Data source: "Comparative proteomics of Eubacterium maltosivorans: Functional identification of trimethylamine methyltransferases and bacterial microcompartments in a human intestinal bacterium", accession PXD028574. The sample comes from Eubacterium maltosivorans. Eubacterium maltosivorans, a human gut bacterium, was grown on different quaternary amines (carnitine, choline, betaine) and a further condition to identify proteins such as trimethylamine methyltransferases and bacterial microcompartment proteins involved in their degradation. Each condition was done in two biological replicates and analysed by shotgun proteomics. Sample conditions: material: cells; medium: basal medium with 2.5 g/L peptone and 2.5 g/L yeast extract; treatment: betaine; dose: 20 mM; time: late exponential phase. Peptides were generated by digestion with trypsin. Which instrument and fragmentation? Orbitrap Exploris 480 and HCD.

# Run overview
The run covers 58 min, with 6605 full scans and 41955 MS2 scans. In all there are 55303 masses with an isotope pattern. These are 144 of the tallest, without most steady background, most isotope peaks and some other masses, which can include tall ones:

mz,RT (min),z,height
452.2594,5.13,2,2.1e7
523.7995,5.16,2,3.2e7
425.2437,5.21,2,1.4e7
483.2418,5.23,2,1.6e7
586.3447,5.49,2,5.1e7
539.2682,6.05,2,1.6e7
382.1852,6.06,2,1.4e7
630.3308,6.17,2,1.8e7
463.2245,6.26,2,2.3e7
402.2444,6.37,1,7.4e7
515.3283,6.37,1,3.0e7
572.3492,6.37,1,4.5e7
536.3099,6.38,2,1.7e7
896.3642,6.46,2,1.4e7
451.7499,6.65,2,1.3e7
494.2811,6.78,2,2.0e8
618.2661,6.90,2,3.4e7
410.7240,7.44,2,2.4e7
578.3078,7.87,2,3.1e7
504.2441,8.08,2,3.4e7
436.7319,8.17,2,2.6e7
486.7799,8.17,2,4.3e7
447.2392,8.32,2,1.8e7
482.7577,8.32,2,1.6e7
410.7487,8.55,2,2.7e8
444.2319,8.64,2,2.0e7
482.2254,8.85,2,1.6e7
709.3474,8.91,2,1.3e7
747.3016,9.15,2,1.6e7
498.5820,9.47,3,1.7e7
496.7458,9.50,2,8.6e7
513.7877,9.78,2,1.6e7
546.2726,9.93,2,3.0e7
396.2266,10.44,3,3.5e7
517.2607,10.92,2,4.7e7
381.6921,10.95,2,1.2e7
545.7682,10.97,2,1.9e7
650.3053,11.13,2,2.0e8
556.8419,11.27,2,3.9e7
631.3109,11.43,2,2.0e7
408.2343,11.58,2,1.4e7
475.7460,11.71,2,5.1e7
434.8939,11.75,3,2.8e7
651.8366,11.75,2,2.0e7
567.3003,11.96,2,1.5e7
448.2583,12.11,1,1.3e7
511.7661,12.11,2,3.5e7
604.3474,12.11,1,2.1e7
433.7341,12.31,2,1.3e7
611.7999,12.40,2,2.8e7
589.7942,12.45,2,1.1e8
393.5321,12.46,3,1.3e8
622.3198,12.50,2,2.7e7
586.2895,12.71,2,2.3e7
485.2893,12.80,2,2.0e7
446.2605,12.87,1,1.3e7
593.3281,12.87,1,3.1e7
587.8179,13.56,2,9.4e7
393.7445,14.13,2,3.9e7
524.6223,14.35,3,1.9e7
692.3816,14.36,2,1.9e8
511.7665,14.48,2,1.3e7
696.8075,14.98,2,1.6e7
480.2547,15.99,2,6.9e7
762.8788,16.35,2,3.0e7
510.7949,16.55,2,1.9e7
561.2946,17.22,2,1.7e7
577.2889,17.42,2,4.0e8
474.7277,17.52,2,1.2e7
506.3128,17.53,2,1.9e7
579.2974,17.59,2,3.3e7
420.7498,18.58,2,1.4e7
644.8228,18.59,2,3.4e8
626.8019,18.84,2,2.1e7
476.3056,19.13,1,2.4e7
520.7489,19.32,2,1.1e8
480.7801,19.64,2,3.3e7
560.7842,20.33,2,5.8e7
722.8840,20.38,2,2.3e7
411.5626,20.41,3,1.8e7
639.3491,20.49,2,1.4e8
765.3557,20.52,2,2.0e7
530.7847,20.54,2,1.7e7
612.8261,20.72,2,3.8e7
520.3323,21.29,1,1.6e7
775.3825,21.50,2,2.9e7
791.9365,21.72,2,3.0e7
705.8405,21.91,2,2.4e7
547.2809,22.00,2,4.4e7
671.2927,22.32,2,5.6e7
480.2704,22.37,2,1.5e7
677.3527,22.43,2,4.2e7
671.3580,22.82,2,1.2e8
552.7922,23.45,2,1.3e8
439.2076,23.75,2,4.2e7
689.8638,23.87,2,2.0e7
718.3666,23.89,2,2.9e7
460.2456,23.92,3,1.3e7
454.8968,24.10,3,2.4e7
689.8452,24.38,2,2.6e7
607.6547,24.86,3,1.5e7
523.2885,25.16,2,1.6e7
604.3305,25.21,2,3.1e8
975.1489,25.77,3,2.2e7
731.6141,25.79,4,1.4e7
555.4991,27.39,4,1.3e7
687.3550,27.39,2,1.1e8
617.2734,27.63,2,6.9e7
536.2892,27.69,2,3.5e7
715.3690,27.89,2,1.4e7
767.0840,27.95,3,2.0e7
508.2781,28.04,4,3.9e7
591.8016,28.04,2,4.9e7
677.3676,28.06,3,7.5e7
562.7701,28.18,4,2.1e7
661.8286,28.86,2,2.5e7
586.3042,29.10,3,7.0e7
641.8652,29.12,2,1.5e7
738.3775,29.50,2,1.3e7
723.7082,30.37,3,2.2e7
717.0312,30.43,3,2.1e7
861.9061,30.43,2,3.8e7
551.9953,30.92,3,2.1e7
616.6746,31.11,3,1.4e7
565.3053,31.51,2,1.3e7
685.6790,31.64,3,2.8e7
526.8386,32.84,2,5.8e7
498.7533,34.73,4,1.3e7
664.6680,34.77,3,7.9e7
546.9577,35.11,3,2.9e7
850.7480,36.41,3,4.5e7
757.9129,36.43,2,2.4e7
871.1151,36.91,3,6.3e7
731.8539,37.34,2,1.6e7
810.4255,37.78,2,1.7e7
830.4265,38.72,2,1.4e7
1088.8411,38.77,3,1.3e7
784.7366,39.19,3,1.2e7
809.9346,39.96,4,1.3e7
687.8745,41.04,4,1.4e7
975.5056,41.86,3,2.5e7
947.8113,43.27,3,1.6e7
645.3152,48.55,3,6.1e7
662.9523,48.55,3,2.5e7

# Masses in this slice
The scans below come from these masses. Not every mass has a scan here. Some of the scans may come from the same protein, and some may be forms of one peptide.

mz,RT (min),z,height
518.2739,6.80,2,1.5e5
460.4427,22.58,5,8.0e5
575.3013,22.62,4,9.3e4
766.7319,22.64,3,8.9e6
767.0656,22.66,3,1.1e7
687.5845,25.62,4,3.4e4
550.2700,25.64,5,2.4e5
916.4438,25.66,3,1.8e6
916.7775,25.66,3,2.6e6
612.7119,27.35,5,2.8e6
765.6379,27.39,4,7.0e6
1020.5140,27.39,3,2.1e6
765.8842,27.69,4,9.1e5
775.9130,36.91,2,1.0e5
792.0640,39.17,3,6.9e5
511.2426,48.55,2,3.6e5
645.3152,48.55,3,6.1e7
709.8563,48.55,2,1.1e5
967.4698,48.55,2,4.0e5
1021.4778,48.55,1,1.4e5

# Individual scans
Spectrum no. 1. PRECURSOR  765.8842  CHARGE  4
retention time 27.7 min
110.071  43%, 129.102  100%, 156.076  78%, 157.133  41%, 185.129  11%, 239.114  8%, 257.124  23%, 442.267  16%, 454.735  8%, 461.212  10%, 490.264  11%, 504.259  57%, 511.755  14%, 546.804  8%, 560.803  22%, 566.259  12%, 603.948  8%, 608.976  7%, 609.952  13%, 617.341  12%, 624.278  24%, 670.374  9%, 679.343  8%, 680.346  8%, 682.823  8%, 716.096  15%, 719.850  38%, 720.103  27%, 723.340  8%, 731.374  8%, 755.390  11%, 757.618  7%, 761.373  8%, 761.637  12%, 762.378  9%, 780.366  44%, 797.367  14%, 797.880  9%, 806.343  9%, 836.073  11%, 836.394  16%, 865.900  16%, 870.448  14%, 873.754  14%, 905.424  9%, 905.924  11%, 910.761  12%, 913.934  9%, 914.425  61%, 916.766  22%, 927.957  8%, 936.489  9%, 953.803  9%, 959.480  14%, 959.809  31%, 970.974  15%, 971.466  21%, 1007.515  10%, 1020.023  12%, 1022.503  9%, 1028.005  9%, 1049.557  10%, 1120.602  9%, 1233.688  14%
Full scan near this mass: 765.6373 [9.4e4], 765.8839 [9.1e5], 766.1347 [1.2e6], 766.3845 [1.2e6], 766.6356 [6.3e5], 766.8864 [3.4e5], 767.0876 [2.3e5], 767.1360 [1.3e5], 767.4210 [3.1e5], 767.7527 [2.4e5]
Suggested sequence: AIKELDEAHILPHGGDQVN(+0.98)NKGVYGFTH
Estimated probability: 80%
Close rivals: AIKELDEAHILPHGGDQ(+0.98)VNNKGVYGFTH (confidence 15%)
Ions assigned, taking the likeliest candidate:
110.071  43% imm H, 129.102  100% ?, 156.076  78% y1, 157.133  41% a2, 185.129  11% b2, 239.114  8% y2-H2O, 257.124  23% y2, 442.267  16% b4, 454.735  8% y8^2, 461.212  10% y4, 490.264  11% ?, 504.259  57% b9^2, 511.755  14% y9^2, 546.804  8% ?, 560.803  22% b10^2, 566.259  12% ?, 603.948  8% ?, 608.976  7% b17^3, 609.952  13% y17^3, 617.341  12% b11^2, 624.278  24% y5, 670.374  9% b6, 679.343  8% ?, 680.346  8% b19^3, 682.823  8% y12^2, 716.096  15% ?, 719.850  38% y26^4, 720.103  27% y26^4 M+1, 723.340  8% y6, 731.374  8% ?, 755.390  11% ?, 757.618  7% ?, 761.373  8% precursor-H2O^4, 761.637  12% precursor-NH3^4, 762.378  9% ?, 780.366  44% y7, 797.367  14% y15^2, 797.880  9% ?, 806.343  9% ?, 836.073  11% y23^3, 836.394  16% ?, 865.900  16% y16^2, 870.448  14% b8, 873.754  14% y24^3, 905.424  9% y17-H2O^2, 905.924  11% y17-NH3^2, 910.761  12% ?, 913.934  9% ?, 914.425  61% y17^2, 916.766  22% y25^3, 927.957  8% ?, 936.489  9% ?, 953.803  9% ?, 959.480  14% y26^3, 959.809  31% y26^3 M+1, 970.974  15% y18^2, 971.466  21% ?, 1007.515  10% b9, 1020.023  12% b19^2, 1022.503  9% y9, 1028.005  9% ?, 1049.557  10% ?, 1120.602  9% b10, 1233.688  14% b11

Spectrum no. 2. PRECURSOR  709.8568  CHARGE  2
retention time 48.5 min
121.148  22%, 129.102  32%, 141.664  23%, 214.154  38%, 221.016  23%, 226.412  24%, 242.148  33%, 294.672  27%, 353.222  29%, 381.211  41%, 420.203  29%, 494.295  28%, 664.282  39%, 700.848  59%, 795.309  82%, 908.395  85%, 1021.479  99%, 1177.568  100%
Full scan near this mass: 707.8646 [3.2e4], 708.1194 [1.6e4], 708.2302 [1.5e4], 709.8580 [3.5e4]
Suggested sequence: QLGVLLMEDMNR
Estimated probability: 99%
Close rivals: none
Ions assigned:
121.148  22% ?, 129.102  32% ?, 141.664  23% ?, 214.154  38% a2, 221.016  23% ?, 226.412  24% ?, 242.148  33% b2, 294.672  27% ?, 353.222  29% ?, 381.211  41% b4-NH3, 420.203  29% y3, 494.295  28% b5-NH3, 664.282  39% y5, 700.848  59% precursor-H2O^2, 795.309  82% y6, 908.395  85% y7, 1021.479  99% y8, 1177.568  100% y10

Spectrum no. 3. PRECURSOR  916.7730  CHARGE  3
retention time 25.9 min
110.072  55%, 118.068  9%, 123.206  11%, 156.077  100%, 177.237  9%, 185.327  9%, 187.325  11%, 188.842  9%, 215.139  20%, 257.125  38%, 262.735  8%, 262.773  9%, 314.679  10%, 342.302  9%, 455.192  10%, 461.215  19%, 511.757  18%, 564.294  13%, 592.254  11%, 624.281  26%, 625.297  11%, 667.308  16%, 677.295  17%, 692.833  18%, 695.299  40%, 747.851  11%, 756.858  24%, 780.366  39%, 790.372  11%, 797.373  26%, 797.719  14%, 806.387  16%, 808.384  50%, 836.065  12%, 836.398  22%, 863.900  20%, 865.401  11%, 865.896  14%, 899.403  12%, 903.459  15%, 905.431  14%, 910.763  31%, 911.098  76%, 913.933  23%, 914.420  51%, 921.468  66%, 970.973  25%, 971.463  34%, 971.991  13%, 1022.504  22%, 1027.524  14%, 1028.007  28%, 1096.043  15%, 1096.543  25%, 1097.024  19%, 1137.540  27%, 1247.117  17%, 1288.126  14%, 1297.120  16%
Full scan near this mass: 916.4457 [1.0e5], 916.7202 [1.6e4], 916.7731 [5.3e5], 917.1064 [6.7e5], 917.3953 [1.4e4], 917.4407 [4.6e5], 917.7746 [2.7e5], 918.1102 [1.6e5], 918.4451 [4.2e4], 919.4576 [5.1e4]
Suggested sequence: ELDEAHILPHGGDQVN(+0.98)NKGVYGFTH
Estimated probability: 99%
Close rivals: none
Ions assigned:
110.072  55% imm H, 118.068  9% ?, 123.206  11% ?, 156.077  100% y1, 177.237  9% ?, 185.327  9% ?, 187.325  11% ?, 188.842  9% ?, 215.139  20% a2, 257.125  38% y2, 262.735  8% ?, 262.773  9% ?, 314.679  10% ?, 342.302  9% ?, 455.192  10% ?, 461.215  19% y4, 511.757  18% y9^2, 564.294  13% ?, 592.254  11% ?, 624.281  26% y5, 625.297  11% ?, 667.308  16% a6, 677.295  17% b6-H2O, 692.833  18% b13^2, 695.299  40% b6, 747.851  11% b14-H2O^2, 756.858  24% b14^2, 780.366  39% y7, 790.372  11% b7-H2O, 797.373  26% y15^2, 797.719  14% y22^3, 806.387  16% b15^2, 808.384  50% b7, 836.065  12% y23^3, 836.398  22% y23^3 M+1, 863.900  20% b16^2, 865.401  11% ?, 865.896  14% y16^2, 899.403  12% ?, 903.459  15% b8-H2O, 905.431  14% y17-H2O^2, 910.763  31% precursor-H2O^3, 911.098  76% precursor-NH3^3, 913.933  23% ?, 914.420  51% y17^2, 921.468  66% b8, 970.973  25% y18^2, 971.463  34% ?, 971.991  13% ?, 1022.504  22% y9, 1027.524  14% y19^2, 1028.007  28% ?, 1096.043  15% y20^2, 1096.543  25% y20^2 M+1, 1097.024  19% ?, 1137.540  27% y10, 1247.117  17% ?, 1288.126  14% b24-H2O^2, 1297.120  16% b24^2

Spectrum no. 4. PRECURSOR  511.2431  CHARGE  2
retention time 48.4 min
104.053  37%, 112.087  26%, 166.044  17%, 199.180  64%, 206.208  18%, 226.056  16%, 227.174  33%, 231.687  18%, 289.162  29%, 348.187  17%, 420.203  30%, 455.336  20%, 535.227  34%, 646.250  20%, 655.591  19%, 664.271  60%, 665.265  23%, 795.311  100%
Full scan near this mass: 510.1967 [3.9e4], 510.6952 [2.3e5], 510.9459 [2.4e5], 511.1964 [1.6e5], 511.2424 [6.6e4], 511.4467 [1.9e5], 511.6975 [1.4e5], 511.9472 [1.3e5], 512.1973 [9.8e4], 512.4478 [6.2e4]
Against scan 2, this peptide measures about 397.23 Da lighter. The two peak together, so the shorter may have broken off the longer in the ion source. The peaks in common include scan 2's y3, y5 and y6.
Suggested sequence: LLMEDMNR
Estimated probability: 99%
Close rivals: none
Ions assigned:
104.053  37% imm M, 112.087  26% imm R-NH3, 166.044  17% ?, 199.180  64% a2, 206.208  18% ?, 226.056  16% ?, 227.174  33% b2, 231.687  18% ?, 289.162  29% y2, 348.187  17% ?, 420.203  30% y3, 455.336  20% ?, 535.227  34% y4, 646.250  20% y5-H2O, 655.591  19% ?, 664.271  60% y5, 665.265  23% ?, 795.311  100% y6

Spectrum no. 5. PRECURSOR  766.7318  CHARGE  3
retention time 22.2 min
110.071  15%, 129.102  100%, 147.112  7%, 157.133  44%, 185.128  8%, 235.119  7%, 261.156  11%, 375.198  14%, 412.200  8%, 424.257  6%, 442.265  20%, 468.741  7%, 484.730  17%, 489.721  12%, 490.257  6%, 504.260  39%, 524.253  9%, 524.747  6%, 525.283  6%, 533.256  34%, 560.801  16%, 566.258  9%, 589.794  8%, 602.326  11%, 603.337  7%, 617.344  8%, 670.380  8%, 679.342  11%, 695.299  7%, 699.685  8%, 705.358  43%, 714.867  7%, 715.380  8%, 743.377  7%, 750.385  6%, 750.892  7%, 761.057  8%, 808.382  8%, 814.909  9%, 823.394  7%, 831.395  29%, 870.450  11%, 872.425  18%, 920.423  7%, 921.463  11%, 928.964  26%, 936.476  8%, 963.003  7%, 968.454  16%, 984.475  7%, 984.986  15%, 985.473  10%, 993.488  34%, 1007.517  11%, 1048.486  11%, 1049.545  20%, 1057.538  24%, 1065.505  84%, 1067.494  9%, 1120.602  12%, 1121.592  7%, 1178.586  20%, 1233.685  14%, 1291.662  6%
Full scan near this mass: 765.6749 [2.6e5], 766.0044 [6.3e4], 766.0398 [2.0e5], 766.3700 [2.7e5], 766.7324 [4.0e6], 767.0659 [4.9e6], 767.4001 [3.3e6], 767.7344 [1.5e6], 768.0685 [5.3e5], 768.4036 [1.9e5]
Suggested sequence: AIKELDEAHILPHGGDQVNNK
Estimated probability: 99%
Close rivals: none
Ions assigned:
110.071  15% imm H, 129.102  100% y1-H2O, 147.112  7% y1, 157.133  44% a2, 185.128  8% b2, 235.119  7% PH internal, 261.156  11% y2, 375.198  14% y3, 412.200  8% ?, 424.257  6% b4-H2O, 442.265  20% b4, 468.741  7% ?, 484.730  17% y9^2, 489.721  12% ?, 490.257  6% ?, 504.260  39% b9^2, 524.253  9% y10-H2O^2, 524.747  6% y10-NH3^2, 525.283  6% ?, 533.256  34% y10^2, 560.801  16% b10^2, 566.258  9% ?, 589.794  8% y11^2, 602.326  11% y5, 603.337  7% ?, 617.344  8% b11^2, 670.380  8% b6, 679.342  11% ?, 695.299  7% ?, 699.685  8% ?, 705.358  43% y19^3, 714.867  7% y13^2, 715.380  8% ?, 743.377  7% ?, 750.385  6% y14^2, 750.892  7% y14^2 M+1, 761.057  8% precursor-NH3^3, 808.382  8% ?, 814.909  9% y15^2, 823.394  7% ?, 831.395  29% y8, 870.450  11% b8, 872.425  18% y16^2, 920.423  7% ?, 921.463  11% ?, 928.964  26% y17^2, 936.476  8% ?, 963.003  7% ?, 968.454  16% y9, 984.475  7% y18-H2O^2, 984.986  15% y18-NH3^2, 985.473  10% ?, 993.488  34% y18^2, 1007.517  11% b9, 1048.486  11% y10-NH3, 1049.545  20% ?, 1057.538  24% y19^2, 1065.505  84% y10, 1067.494  9% ?, 1120.602  12% b10, 1121.592  7% ?, 1178.586  20% y11, 1233.685  14% b11, 1291.662  6% y12

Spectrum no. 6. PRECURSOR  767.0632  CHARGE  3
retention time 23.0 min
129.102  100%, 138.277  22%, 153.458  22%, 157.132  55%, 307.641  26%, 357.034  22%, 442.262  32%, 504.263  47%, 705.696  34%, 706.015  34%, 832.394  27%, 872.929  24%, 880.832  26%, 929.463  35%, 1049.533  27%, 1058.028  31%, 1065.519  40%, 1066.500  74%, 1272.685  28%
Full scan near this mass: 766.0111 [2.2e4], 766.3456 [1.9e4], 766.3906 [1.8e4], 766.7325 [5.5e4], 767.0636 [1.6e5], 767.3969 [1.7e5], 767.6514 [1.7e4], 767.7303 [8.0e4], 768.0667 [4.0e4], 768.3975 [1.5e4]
Suggested sequence: AIKELDEAHILPHGGDQVNN(+0.98)K
Estimated probability: 50%
Close rivals: AIKELDEAHILPHGGDQ(+0.98)VNNK (confidence 20%); AIKELDEAHILPHGGDQVN(+0.98)NK (confidence 20%)
Ions assigned, taking the likeliest candidate:
129.102  100% y1-H2O, 138.277  22% ?, 153.458  22% ?, 157.132  55% a2, 307.641  26% ?, 357.034  22% ?, 442.262  32% b4, 504.263  47% b9^2, 705.696  34% ?, 706.015  34% ?, 832.394  27% y8, 872.929  24% y16^2, 880.832  26% ?, 929.463  35% y17^2, 1049.533  27% y19-NH3^2, 1058.028  31% y19^2, 1065.519  40% ?, 1066.500  74% y10, 1272.685  28% ?

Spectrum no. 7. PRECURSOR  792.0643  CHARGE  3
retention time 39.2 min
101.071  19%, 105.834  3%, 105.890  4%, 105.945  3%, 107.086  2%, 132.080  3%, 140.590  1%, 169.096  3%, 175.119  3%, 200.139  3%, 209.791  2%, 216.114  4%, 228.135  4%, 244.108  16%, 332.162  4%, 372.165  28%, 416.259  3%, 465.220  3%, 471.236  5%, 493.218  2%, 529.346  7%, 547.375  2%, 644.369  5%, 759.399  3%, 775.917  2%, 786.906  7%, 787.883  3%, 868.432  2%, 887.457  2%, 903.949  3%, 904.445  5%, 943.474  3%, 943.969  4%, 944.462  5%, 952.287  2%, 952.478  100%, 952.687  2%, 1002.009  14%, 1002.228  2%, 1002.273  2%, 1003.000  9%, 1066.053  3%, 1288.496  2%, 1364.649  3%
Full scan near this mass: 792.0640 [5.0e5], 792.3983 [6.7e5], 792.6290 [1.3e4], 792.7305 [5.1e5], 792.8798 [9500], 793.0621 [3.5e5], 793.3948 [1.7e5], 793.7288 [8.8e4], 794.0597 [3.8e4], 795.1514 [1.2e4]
Suggested sequence: GWQVPAYPLPENLQDDIIQR with a sodium ion in place of a proton (+21.982 Da); the site is not settled
Estimated probability: 90%
Close rivals: none
Ions assigned:
101.071  19% imm Q, 105.834  3% ?, 105.890  4% ?, 105.945  3% ?, 107.086  2% ?, 132.080  3% ?, 140.590  1% ?, 169.096  3% PA internal, 175.119  3% y1, 200.139  3% QV-CO internal, 209.791  2% ?, 216.114  4% a2, 228.135  4% QV internal, 244.108  16% b2, 332.162  4% PAY internal, 372.165  28% b3, 416.259  3% y3, 465.220  3% ?, 471.236  5% b4, 493.218  2% ?, 529.346  7% y4, 547.375  2% ?, 644.369  5% y5, 759.399  3% y6, 775.917  2% ?, 786.906  7% y13^2, 787.883  3% ?, 868.432  2% y14^2, 887.457  2% y7, 903.949  3% y15^2, 904.445  5% y15^2 M+1, 943.474  3% y16-H2O^2, 943.969  4% y16-NH3^2, 944.462  5% ?, 952.287  2% ?, 952.478  100% y16^2, 952.687  2% ?, 1002.009  14% y17^2, 1002.228  2% ?, 1002.273  2% ?, 1003.000  9% ?, 1066.053  3% y18^2, 1288.496  2% ?, 1364.649  3% ?

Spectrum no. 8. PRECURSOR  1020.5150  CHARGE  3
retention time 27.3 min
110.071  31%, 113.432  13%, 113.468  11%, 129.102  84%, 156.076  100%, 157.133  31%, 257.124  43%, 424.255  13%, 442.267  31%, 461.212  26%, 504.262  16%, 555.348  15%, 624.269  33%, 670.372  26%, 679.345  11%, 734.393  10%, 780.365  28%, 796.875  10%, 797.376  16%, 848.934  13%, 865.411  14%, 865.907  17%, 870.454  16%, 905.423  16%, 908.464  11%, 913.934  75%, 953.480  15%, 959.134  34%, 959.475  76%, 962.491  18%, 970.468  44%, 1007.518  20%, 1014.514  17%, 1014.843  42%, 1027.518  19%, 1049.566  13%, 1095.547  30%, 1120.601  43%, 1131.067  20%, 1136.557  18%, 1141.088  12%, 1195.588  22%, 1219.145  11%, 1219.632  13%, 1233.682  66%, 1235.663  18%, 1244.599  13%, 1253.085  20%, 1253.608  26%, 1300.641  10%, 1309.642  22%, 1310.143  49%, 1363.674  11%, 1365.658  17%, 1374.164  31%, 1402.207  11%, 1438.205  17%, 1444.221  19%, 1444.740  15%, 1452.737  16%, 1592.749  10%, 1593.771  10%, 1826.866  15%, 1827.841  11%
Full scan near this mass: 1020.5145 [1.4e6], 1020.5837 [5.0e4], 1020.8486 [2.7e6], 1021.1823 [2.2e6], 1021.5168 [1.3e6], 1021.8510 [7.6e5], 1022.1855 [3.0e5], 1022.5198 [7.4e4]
Relative to scan 5, this peptide measures about 761.35 Da heavier. Recurring here: scan 5's b4, b6, b8, b9, b9^2, b10 and b11. Shifted by that mass, divided by the ion's charge: scan 5's y1 to 908.464 (y8 here), y3 to 1136.557 (y10 here), y5 to 1363.674 (y12 here), y8 to 1592.749 (y15 here), y9^2 to 865.411 (y16^2 here).
Suggested sequence: AIKELDEAHILPHGGDQVNNKGVYGFTH
Estimated probability: 99%
Close rivals: none
Ions assigned:
110.071  31% imm H, 113.432  13% ?, 113.468  11% ?, 129.102  84% ?, 156.076  100% y1, 157.133  31% a2, 257.124  43% y2, 424.255  13% b4-H2O, 442.267  31% b4, 461.212  26% y4, 504.262  16% b9^2, 555.348  15% b5, 624.269  33% y5, 670.372  26% b6, 679.345  11% ?, 734.393  10% b13^2, 780.365  28% y7, 796.875  10% y15^2, 797.376  16% y15^2 M+1, 848.934  13% b16^2, 865.411  14% y16^2, 865.907  17% y16^2 M+1, 870.454  16% b8, 905.423  16% y17-NH3^2, 908.464  11% y8, 913.934  75% y17^2, 953.480  15% b18-H2O^2, 959.134  34% ?, 959.475  76% ?, 962.491  18% b18^2, 970.468  44% y18^2, 1007.518  20% b9, 1014.514  17% precursor-H2O^3, 1014.843  42% precursor-NH3^3, 1027.518  19% ?, 1049.566  13% ?, 1095.547  30% y20^2, 1120.601  43% b10, 1131.067  20% y21^2, 1136.557  18% y10, 1141.088  12% ?, 1195.588  22% y22^2, 1219.145  11% ?, 1219.632  13% ?, 1233.682  66% b11, 1235.663  18% ?, 1244.599  13% y23-NH3^2, 1253.085  20% y23^2, 1253.608  26% ?, 1300.641  10% y24-H2O^2, 1309.642  22% y24^2, 1310.143  49% y24^2 M+1, 1363.674  11% y12, 1365.658  17% y25-NH3^2, 1374.164  31% y25^2, 1402.207  11% b26^2, 1438.205  17% y26^2, 1444.221  19% b27-NH3^2, 1444.740  15% ?, 1452.737  16% b27^2, 1592.749  10% y15, 1593.771  10% ?, 1826.866  15% y17, 1827.841  11% ?

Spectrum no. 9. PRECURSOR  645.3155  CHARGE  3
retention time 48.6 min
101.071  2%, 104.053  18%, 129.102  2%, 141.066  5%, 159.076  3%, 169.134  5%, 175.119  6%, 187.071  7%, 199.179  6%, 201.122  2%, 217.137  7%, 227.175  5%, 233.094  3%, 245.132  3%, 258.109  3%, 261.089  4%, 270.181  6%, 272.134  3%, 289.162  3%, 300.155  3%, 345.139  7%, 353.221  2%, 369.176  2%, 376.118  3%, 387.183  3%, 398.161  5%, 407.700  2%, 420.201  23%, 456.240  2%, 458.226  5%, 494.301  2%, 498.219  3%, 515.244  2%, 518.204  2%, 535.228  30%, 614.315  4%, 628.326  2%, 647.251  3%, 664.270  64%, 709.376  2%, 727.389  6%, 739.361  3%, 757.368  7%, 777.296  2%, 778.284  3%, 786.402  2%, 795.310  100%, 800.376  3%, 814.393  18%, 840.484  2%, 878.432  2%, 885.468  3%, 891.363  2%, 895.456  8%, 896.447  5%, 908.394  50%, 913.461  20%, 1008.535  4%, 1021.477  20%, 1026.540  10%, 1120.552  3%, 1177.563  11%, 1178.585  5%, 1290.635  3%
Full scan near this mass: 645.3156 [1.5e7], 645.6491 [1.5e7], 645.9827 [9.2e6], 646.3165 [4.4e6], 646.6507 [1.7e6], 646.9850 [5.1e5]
Relative to scan 2, the neutral mass is about 515.23 Da heavier. The two peak together, so the shorter may have broken off the longer in the ion source. The peaks in common include that scan's y3, y5, y6, y7, y8 and y10. Shifted by that mass: scan 2's b2 to 757.368 (b7 here).
Suggested sequence: ADLSEQLGVLLMEDMNR
Estimated probability: 99%
Close rivals: none
Ions assigned:
101.071  2% imm Q, 104.053  18% imm M, 129.102  2% ?, 141.066  5% ?, 159.076  3% a2, 169.134  5% ?, 175.119  6% y1, 187.071  7% b2, 199.179  6% LL-CO internal, 201.122  2% LS internal, 217.137  7% LM-CO internal, 227.175  5% LL internal, 233.094  3% ME-CO internal, 245.132  3% LM internal, 258.109  3% EQ internal, 261.089  4% ME internal, 270.181  6% LGV internal, 272.134  3% y2-NH3, 289.162  3% y2, 300.155  3% b3, 345.139  7% SEQ internal, 353.221  2% ?, 369.176  2% b4-H2O, 376.118  3% MED internal, 387.183  3% b4, 398.161  5% y6^2, 407.700  2% ?, 420.201  23% y3, 456.240  2% ?, 458.226  5% LSEQ internal, 494.301  2% ?, 498.219  3% b5-H2O, 515.244  2% ?, 518.204  2% y4-NH3, 535.228  30% y4, 614.315  4% ?, 628.326  2% ?, 647.251  3% ?, 664.270  64% y5, 709.376  2% ?, 727.389  6% ?, 739.361  3% b7-H2O, 757.368  7% b7, 777.296  2% y6-H2O, 778.284  3% y6-NH3, 786.402  2% a8, 795.310  100% y6, 800.376  3% ?, 814.393  18% b8, 840.484  2% ?, 878.432  2% ?, 885.468  3% a9, 891.363  2% y7-NH3, 895.456  8% b9-H2O, 896.447  5% ?, 908.394  50% y7, 913.461  20% b9, 1008.535  4% b10-H2O, 1021.477  20% y8, 1026.540  10% b10, 1120.552  3% y9, 1177.563  11% y10, 1178.585  5% ?, 1290.635  3% ?

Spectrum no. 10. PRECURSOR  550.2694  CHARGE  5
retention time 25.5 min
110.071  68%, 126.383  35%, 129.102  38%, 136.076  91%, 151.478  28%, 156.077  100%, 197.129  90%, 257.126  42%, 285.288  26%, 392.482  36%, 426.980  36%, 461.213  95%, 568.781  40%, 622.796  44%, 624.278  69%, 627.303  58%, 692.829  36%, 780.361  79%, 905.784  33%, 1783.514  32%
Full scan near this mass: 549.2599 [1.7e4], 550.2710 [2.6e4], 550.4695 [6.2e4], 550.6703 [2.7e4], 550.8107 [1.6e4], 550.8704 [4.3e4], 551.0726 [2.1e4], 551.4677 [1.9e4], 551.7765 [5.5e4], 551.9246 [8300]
Relative to scan 3, the neutral mass is about 0.99 Da lighter. The peaks in common include scan 3's b13^2, y1, y2, y4, y5 and y7.
Suggested sequence: ELDEAHILPHGGDQVNNKGVYGFTH
Estimated probability: 90%
Close rivals: none
Ions assigned:
110.071  68% imm H, 126.383  35% ?, 129.102  38% ?, 136.076  91% imm Y, 151.478  28% ?, 156.077  100% y1, 197.129  90% ?, 257.126  42% y2, 285.288  26% ?, 392.482  36% ?, 426.980  36% ?, 461.213  95% y4, 568.781  40% y10^2, 622.796  44% ?, 624.278  69% y5, 627.303  58% ?, 692.829  36% b13^2, 780.361  79% y7, 905.784  33% ?, 1783.514  32% ?

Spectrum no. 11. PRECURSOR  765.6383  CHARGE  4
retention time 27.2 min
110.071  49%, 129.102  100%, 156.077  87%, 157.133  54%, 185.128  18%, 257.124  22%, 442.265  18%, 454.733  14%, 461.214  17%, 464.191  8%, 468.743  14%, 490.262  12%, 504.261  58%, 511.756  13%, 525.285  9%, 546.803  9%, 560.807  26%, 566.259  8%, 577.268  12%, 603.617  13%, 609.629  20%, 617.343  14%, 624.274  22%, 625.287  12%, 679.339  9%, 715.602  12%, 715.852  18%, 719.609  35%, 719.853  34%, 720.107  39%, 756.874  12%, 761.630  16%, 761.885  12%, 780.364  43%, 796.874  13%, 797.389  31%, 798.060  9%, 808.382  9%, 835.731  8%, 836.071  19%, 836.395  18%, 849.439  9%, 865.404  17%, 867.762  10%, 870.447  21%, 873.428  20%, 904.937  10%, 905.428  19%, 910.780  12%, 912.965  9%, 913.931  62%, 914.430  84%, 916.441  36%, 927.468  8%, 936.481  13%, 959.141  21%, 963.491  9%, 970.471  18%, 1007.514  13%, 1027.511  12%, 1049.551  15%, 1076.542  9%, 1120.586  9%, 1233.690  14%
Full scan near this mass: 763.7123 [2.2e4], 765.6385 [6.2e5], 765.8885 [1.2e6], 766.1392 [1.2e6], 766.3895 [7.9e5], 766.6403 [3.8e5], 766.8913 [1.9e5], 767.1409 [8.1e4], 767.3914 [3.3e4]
Same neutral mass as scan 8, in a different charge state and at about the same time. Shared peaks include scan 8's y2, y4, y5, y7, y15^2, y16^2, y17^2 and y18^2.
Suggested sequence: AIKELDEAHILPHGGDQVNNKGVYGFTH
Estimated probability: 99%
Close rivals: none
Ions assigned:
110.071  49% imm H, 129.102  100% ?, 156.077  87% y1, 157.133  54% a2, 185.128  18% b2, 257.124  22% y2, 442.265  18% b4, 454.733  14% y8^2, 461.214  17% y4, 464.191  8% PHGGD internal, 468.743  14% ?, 490.262  12% ?, 504.261  58% b9^2, 511.756  13% y9^2, 525.285  9% ?, 546.803  9% ?, 560.807  26% b10^2, 566.259  8% ?, 577.268  12% y16^3, 603.617  13% ?, 609.629  20% y17^3, 617.343  14% b11^2, 624.274  22% y5, 625.287  12% ?, 679.339  9% ?, 715.602  12% ?, 715.852  18% ?, 719.609  35% y26^4, 719.853  34% y26^4 M+1, 720.107  39% y26^4 M+2, 756.874  12% ?, 761.630  16% ?, 761.885  12% ?, 780.364  43% y7, 796.874  13% y15^2, 797.389  31% y22^3, 798.060  9% ?, 808.382  9% ?, 835.731  8% y23^3, 836.071  19% y23^3 M+1, 836.395  18% ?, 849.439  9% ?, 865.404  17% y16^2, 867.762  10% ?, 870.447  21% b8, 873.428  20% y24^3, 904.937  10% ?, 905.428  19% ?, 910.780  12% ?, 912.965  9% b17^2, 913.931  62% y17^2, 914.430  84% y17^2 M+1, 916.441  36% y25^3, 927.468  8% ?, 936.481  13% ?, 959.141  21% y26^3, 963.491  9% ?, 970.471  18% y18^2, 1007.514  13% b9, 1027.511  12% ?, 1049.551  15% ?, 1076.542  9% b20^2, 1120.586  9% ?, 1233.690  14% b11

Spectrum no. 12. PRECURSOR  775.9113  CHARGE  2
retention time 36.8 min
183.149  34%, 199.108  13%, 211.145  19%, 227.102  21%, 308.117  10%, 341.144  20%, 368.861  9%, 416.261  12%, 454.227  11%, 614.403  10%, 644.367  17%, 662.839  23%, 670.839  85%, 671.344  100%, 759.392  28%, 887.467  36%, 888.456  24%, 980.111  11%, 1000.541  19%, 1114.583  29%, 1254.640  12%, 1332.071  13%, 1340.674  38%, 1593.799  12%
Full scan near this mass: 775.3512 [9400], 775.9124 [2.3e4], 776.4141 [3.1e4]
Relative to scan 7, the neutral mass is about 823.36 Da lighter. Shared peaks include scan 7's y3, y5, y6 and y7.
Suggested sequence: PLPENLQDDIIQR
Estimated probability: 99%
Close rivals: none
Ions assigned:
183.149  34% a2, 199.108  13% PE-CO internal, 211.145  19% b2, 227.102  21% PE internal, 308.117  10% ?, 341.144  20% PEN internal, 368.861  9% ?, 416.261  12% y3, 454.227  11% LPEN internal, 614.403  10% ?, 644.367  17% y5, 662.839  23% ?, 670.839  85% y11^2, 671.344  100% y11^2 M+1, 759.392  28% y6, 887.467  36% y7, 888.456  24% ?, 980.111  11% ?, 1000.541  19% y8, 1114.583  29% y9, 1254.640  12% ?, 1332.071  13% ?, 1340.674  38% y11, 1593.799  12% ?

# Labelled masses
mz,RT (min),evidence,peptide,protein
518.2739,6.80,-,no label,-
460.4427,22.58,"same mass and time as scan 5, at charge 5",AIKELDEAHILPHGGDQVNNK,Glutamate decarboxylase (A0A4P9CDW7)
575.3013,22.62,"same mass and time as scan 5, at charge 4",AIKELDEAHILPHGGDQVNNK,Glutamate decarboxylase (A0A4P9CDW7)
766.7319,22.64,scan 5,AIKELDEAHILPHGGDQVNNK,Glutamate decarboxylase (A0A4P9CDW7)
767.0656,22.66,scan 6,AIKELDEAHILPHGGDQVNN(+0.98)K (site uncertain),Glutamate decarboxylase (A0A4P9CDW7)
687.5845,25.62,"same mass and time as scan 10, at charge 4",ELDEAHILPHGGDQVNNKGVYGFTH,Glutamate decarboxylase (A0A4P9CDW7)
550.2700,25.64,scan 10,ELDEAHILPHGGDQVNNKGVYGFTH,Glutamate decarboxylase (A0A4P9CDW7)
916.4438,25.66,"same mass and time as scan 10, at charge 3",ELDEAHILPHGGDQVNNKGVYGFTH,Glutamate decarboxylase (A0A4P9CDW7)
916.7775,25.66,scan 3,ELDEAHILPHGGDQVN(+0.98)NKGVYGFTH,Glutamate decarboxylase (A0A4P9CDW7)
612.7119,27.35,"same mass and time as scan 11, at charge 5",AIKELDEAHILPHGGDQVNNKGVYGFTH,Glutamate decarboxylase (A0A4P9CDW7)
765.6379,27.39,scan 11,AIKELDEAHILPHGGDQVNNKGVYGFTH,Glutamate decarboxylase (A0A4P9CDW7)
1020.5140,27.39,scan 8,AIKELDEAHILPHGGDQVNNKGVYGFTH,Glutamate decarboxylase (A0A4P9CDW7)
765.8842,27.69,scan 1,AIKELDEAHILPHGGDQVN(+0.98)NKGVYGFTH (site uncertain),Glutamate decarboxylase (A0A4P9CDW7)
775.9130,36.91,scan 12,PLPENLQDDIIQR,Glutamate decarboxylase (A0A4P9CDW7)
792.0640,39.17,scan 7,"GWQVPAYPLPENLQDDIIQR plus a sodium ion in place of a proton (+21.982 Da), site not determined",Glutamate decarboxylase (A0A4P9CDW7)
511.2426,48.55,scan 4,LLMEDMNR,Glutamate decarboxylase (A0A4P9CDW7)
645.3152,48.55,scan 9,ADLSEQLGVLLMEDMNR,Glutamate decarboxylase (A0A4P9CDW7)
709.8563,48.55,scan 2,QLGVLLMEDMNR,Glutamate decarboxylase (A0A4P9CDW7)
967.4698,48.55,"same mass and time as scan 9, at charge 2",ADLSEQLGVLLMEDMNR,Glutamate decarboxylase (A0A4P9CDW7)
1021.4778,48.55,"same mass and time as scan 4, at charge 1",LLMEDMNR,Glutamate decarboxylase (A0A4P9CDW7)

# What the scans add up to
- Scans 1, 2, 3, 4, 5, 6, 7, 8, 9, 10, 11 and 12: 8 peptides of Glutamate decarboxylase (CPZ25_017700, A0A4P9CDW7). These scans cover residues 404-423 and 428-472 of its 472 residues.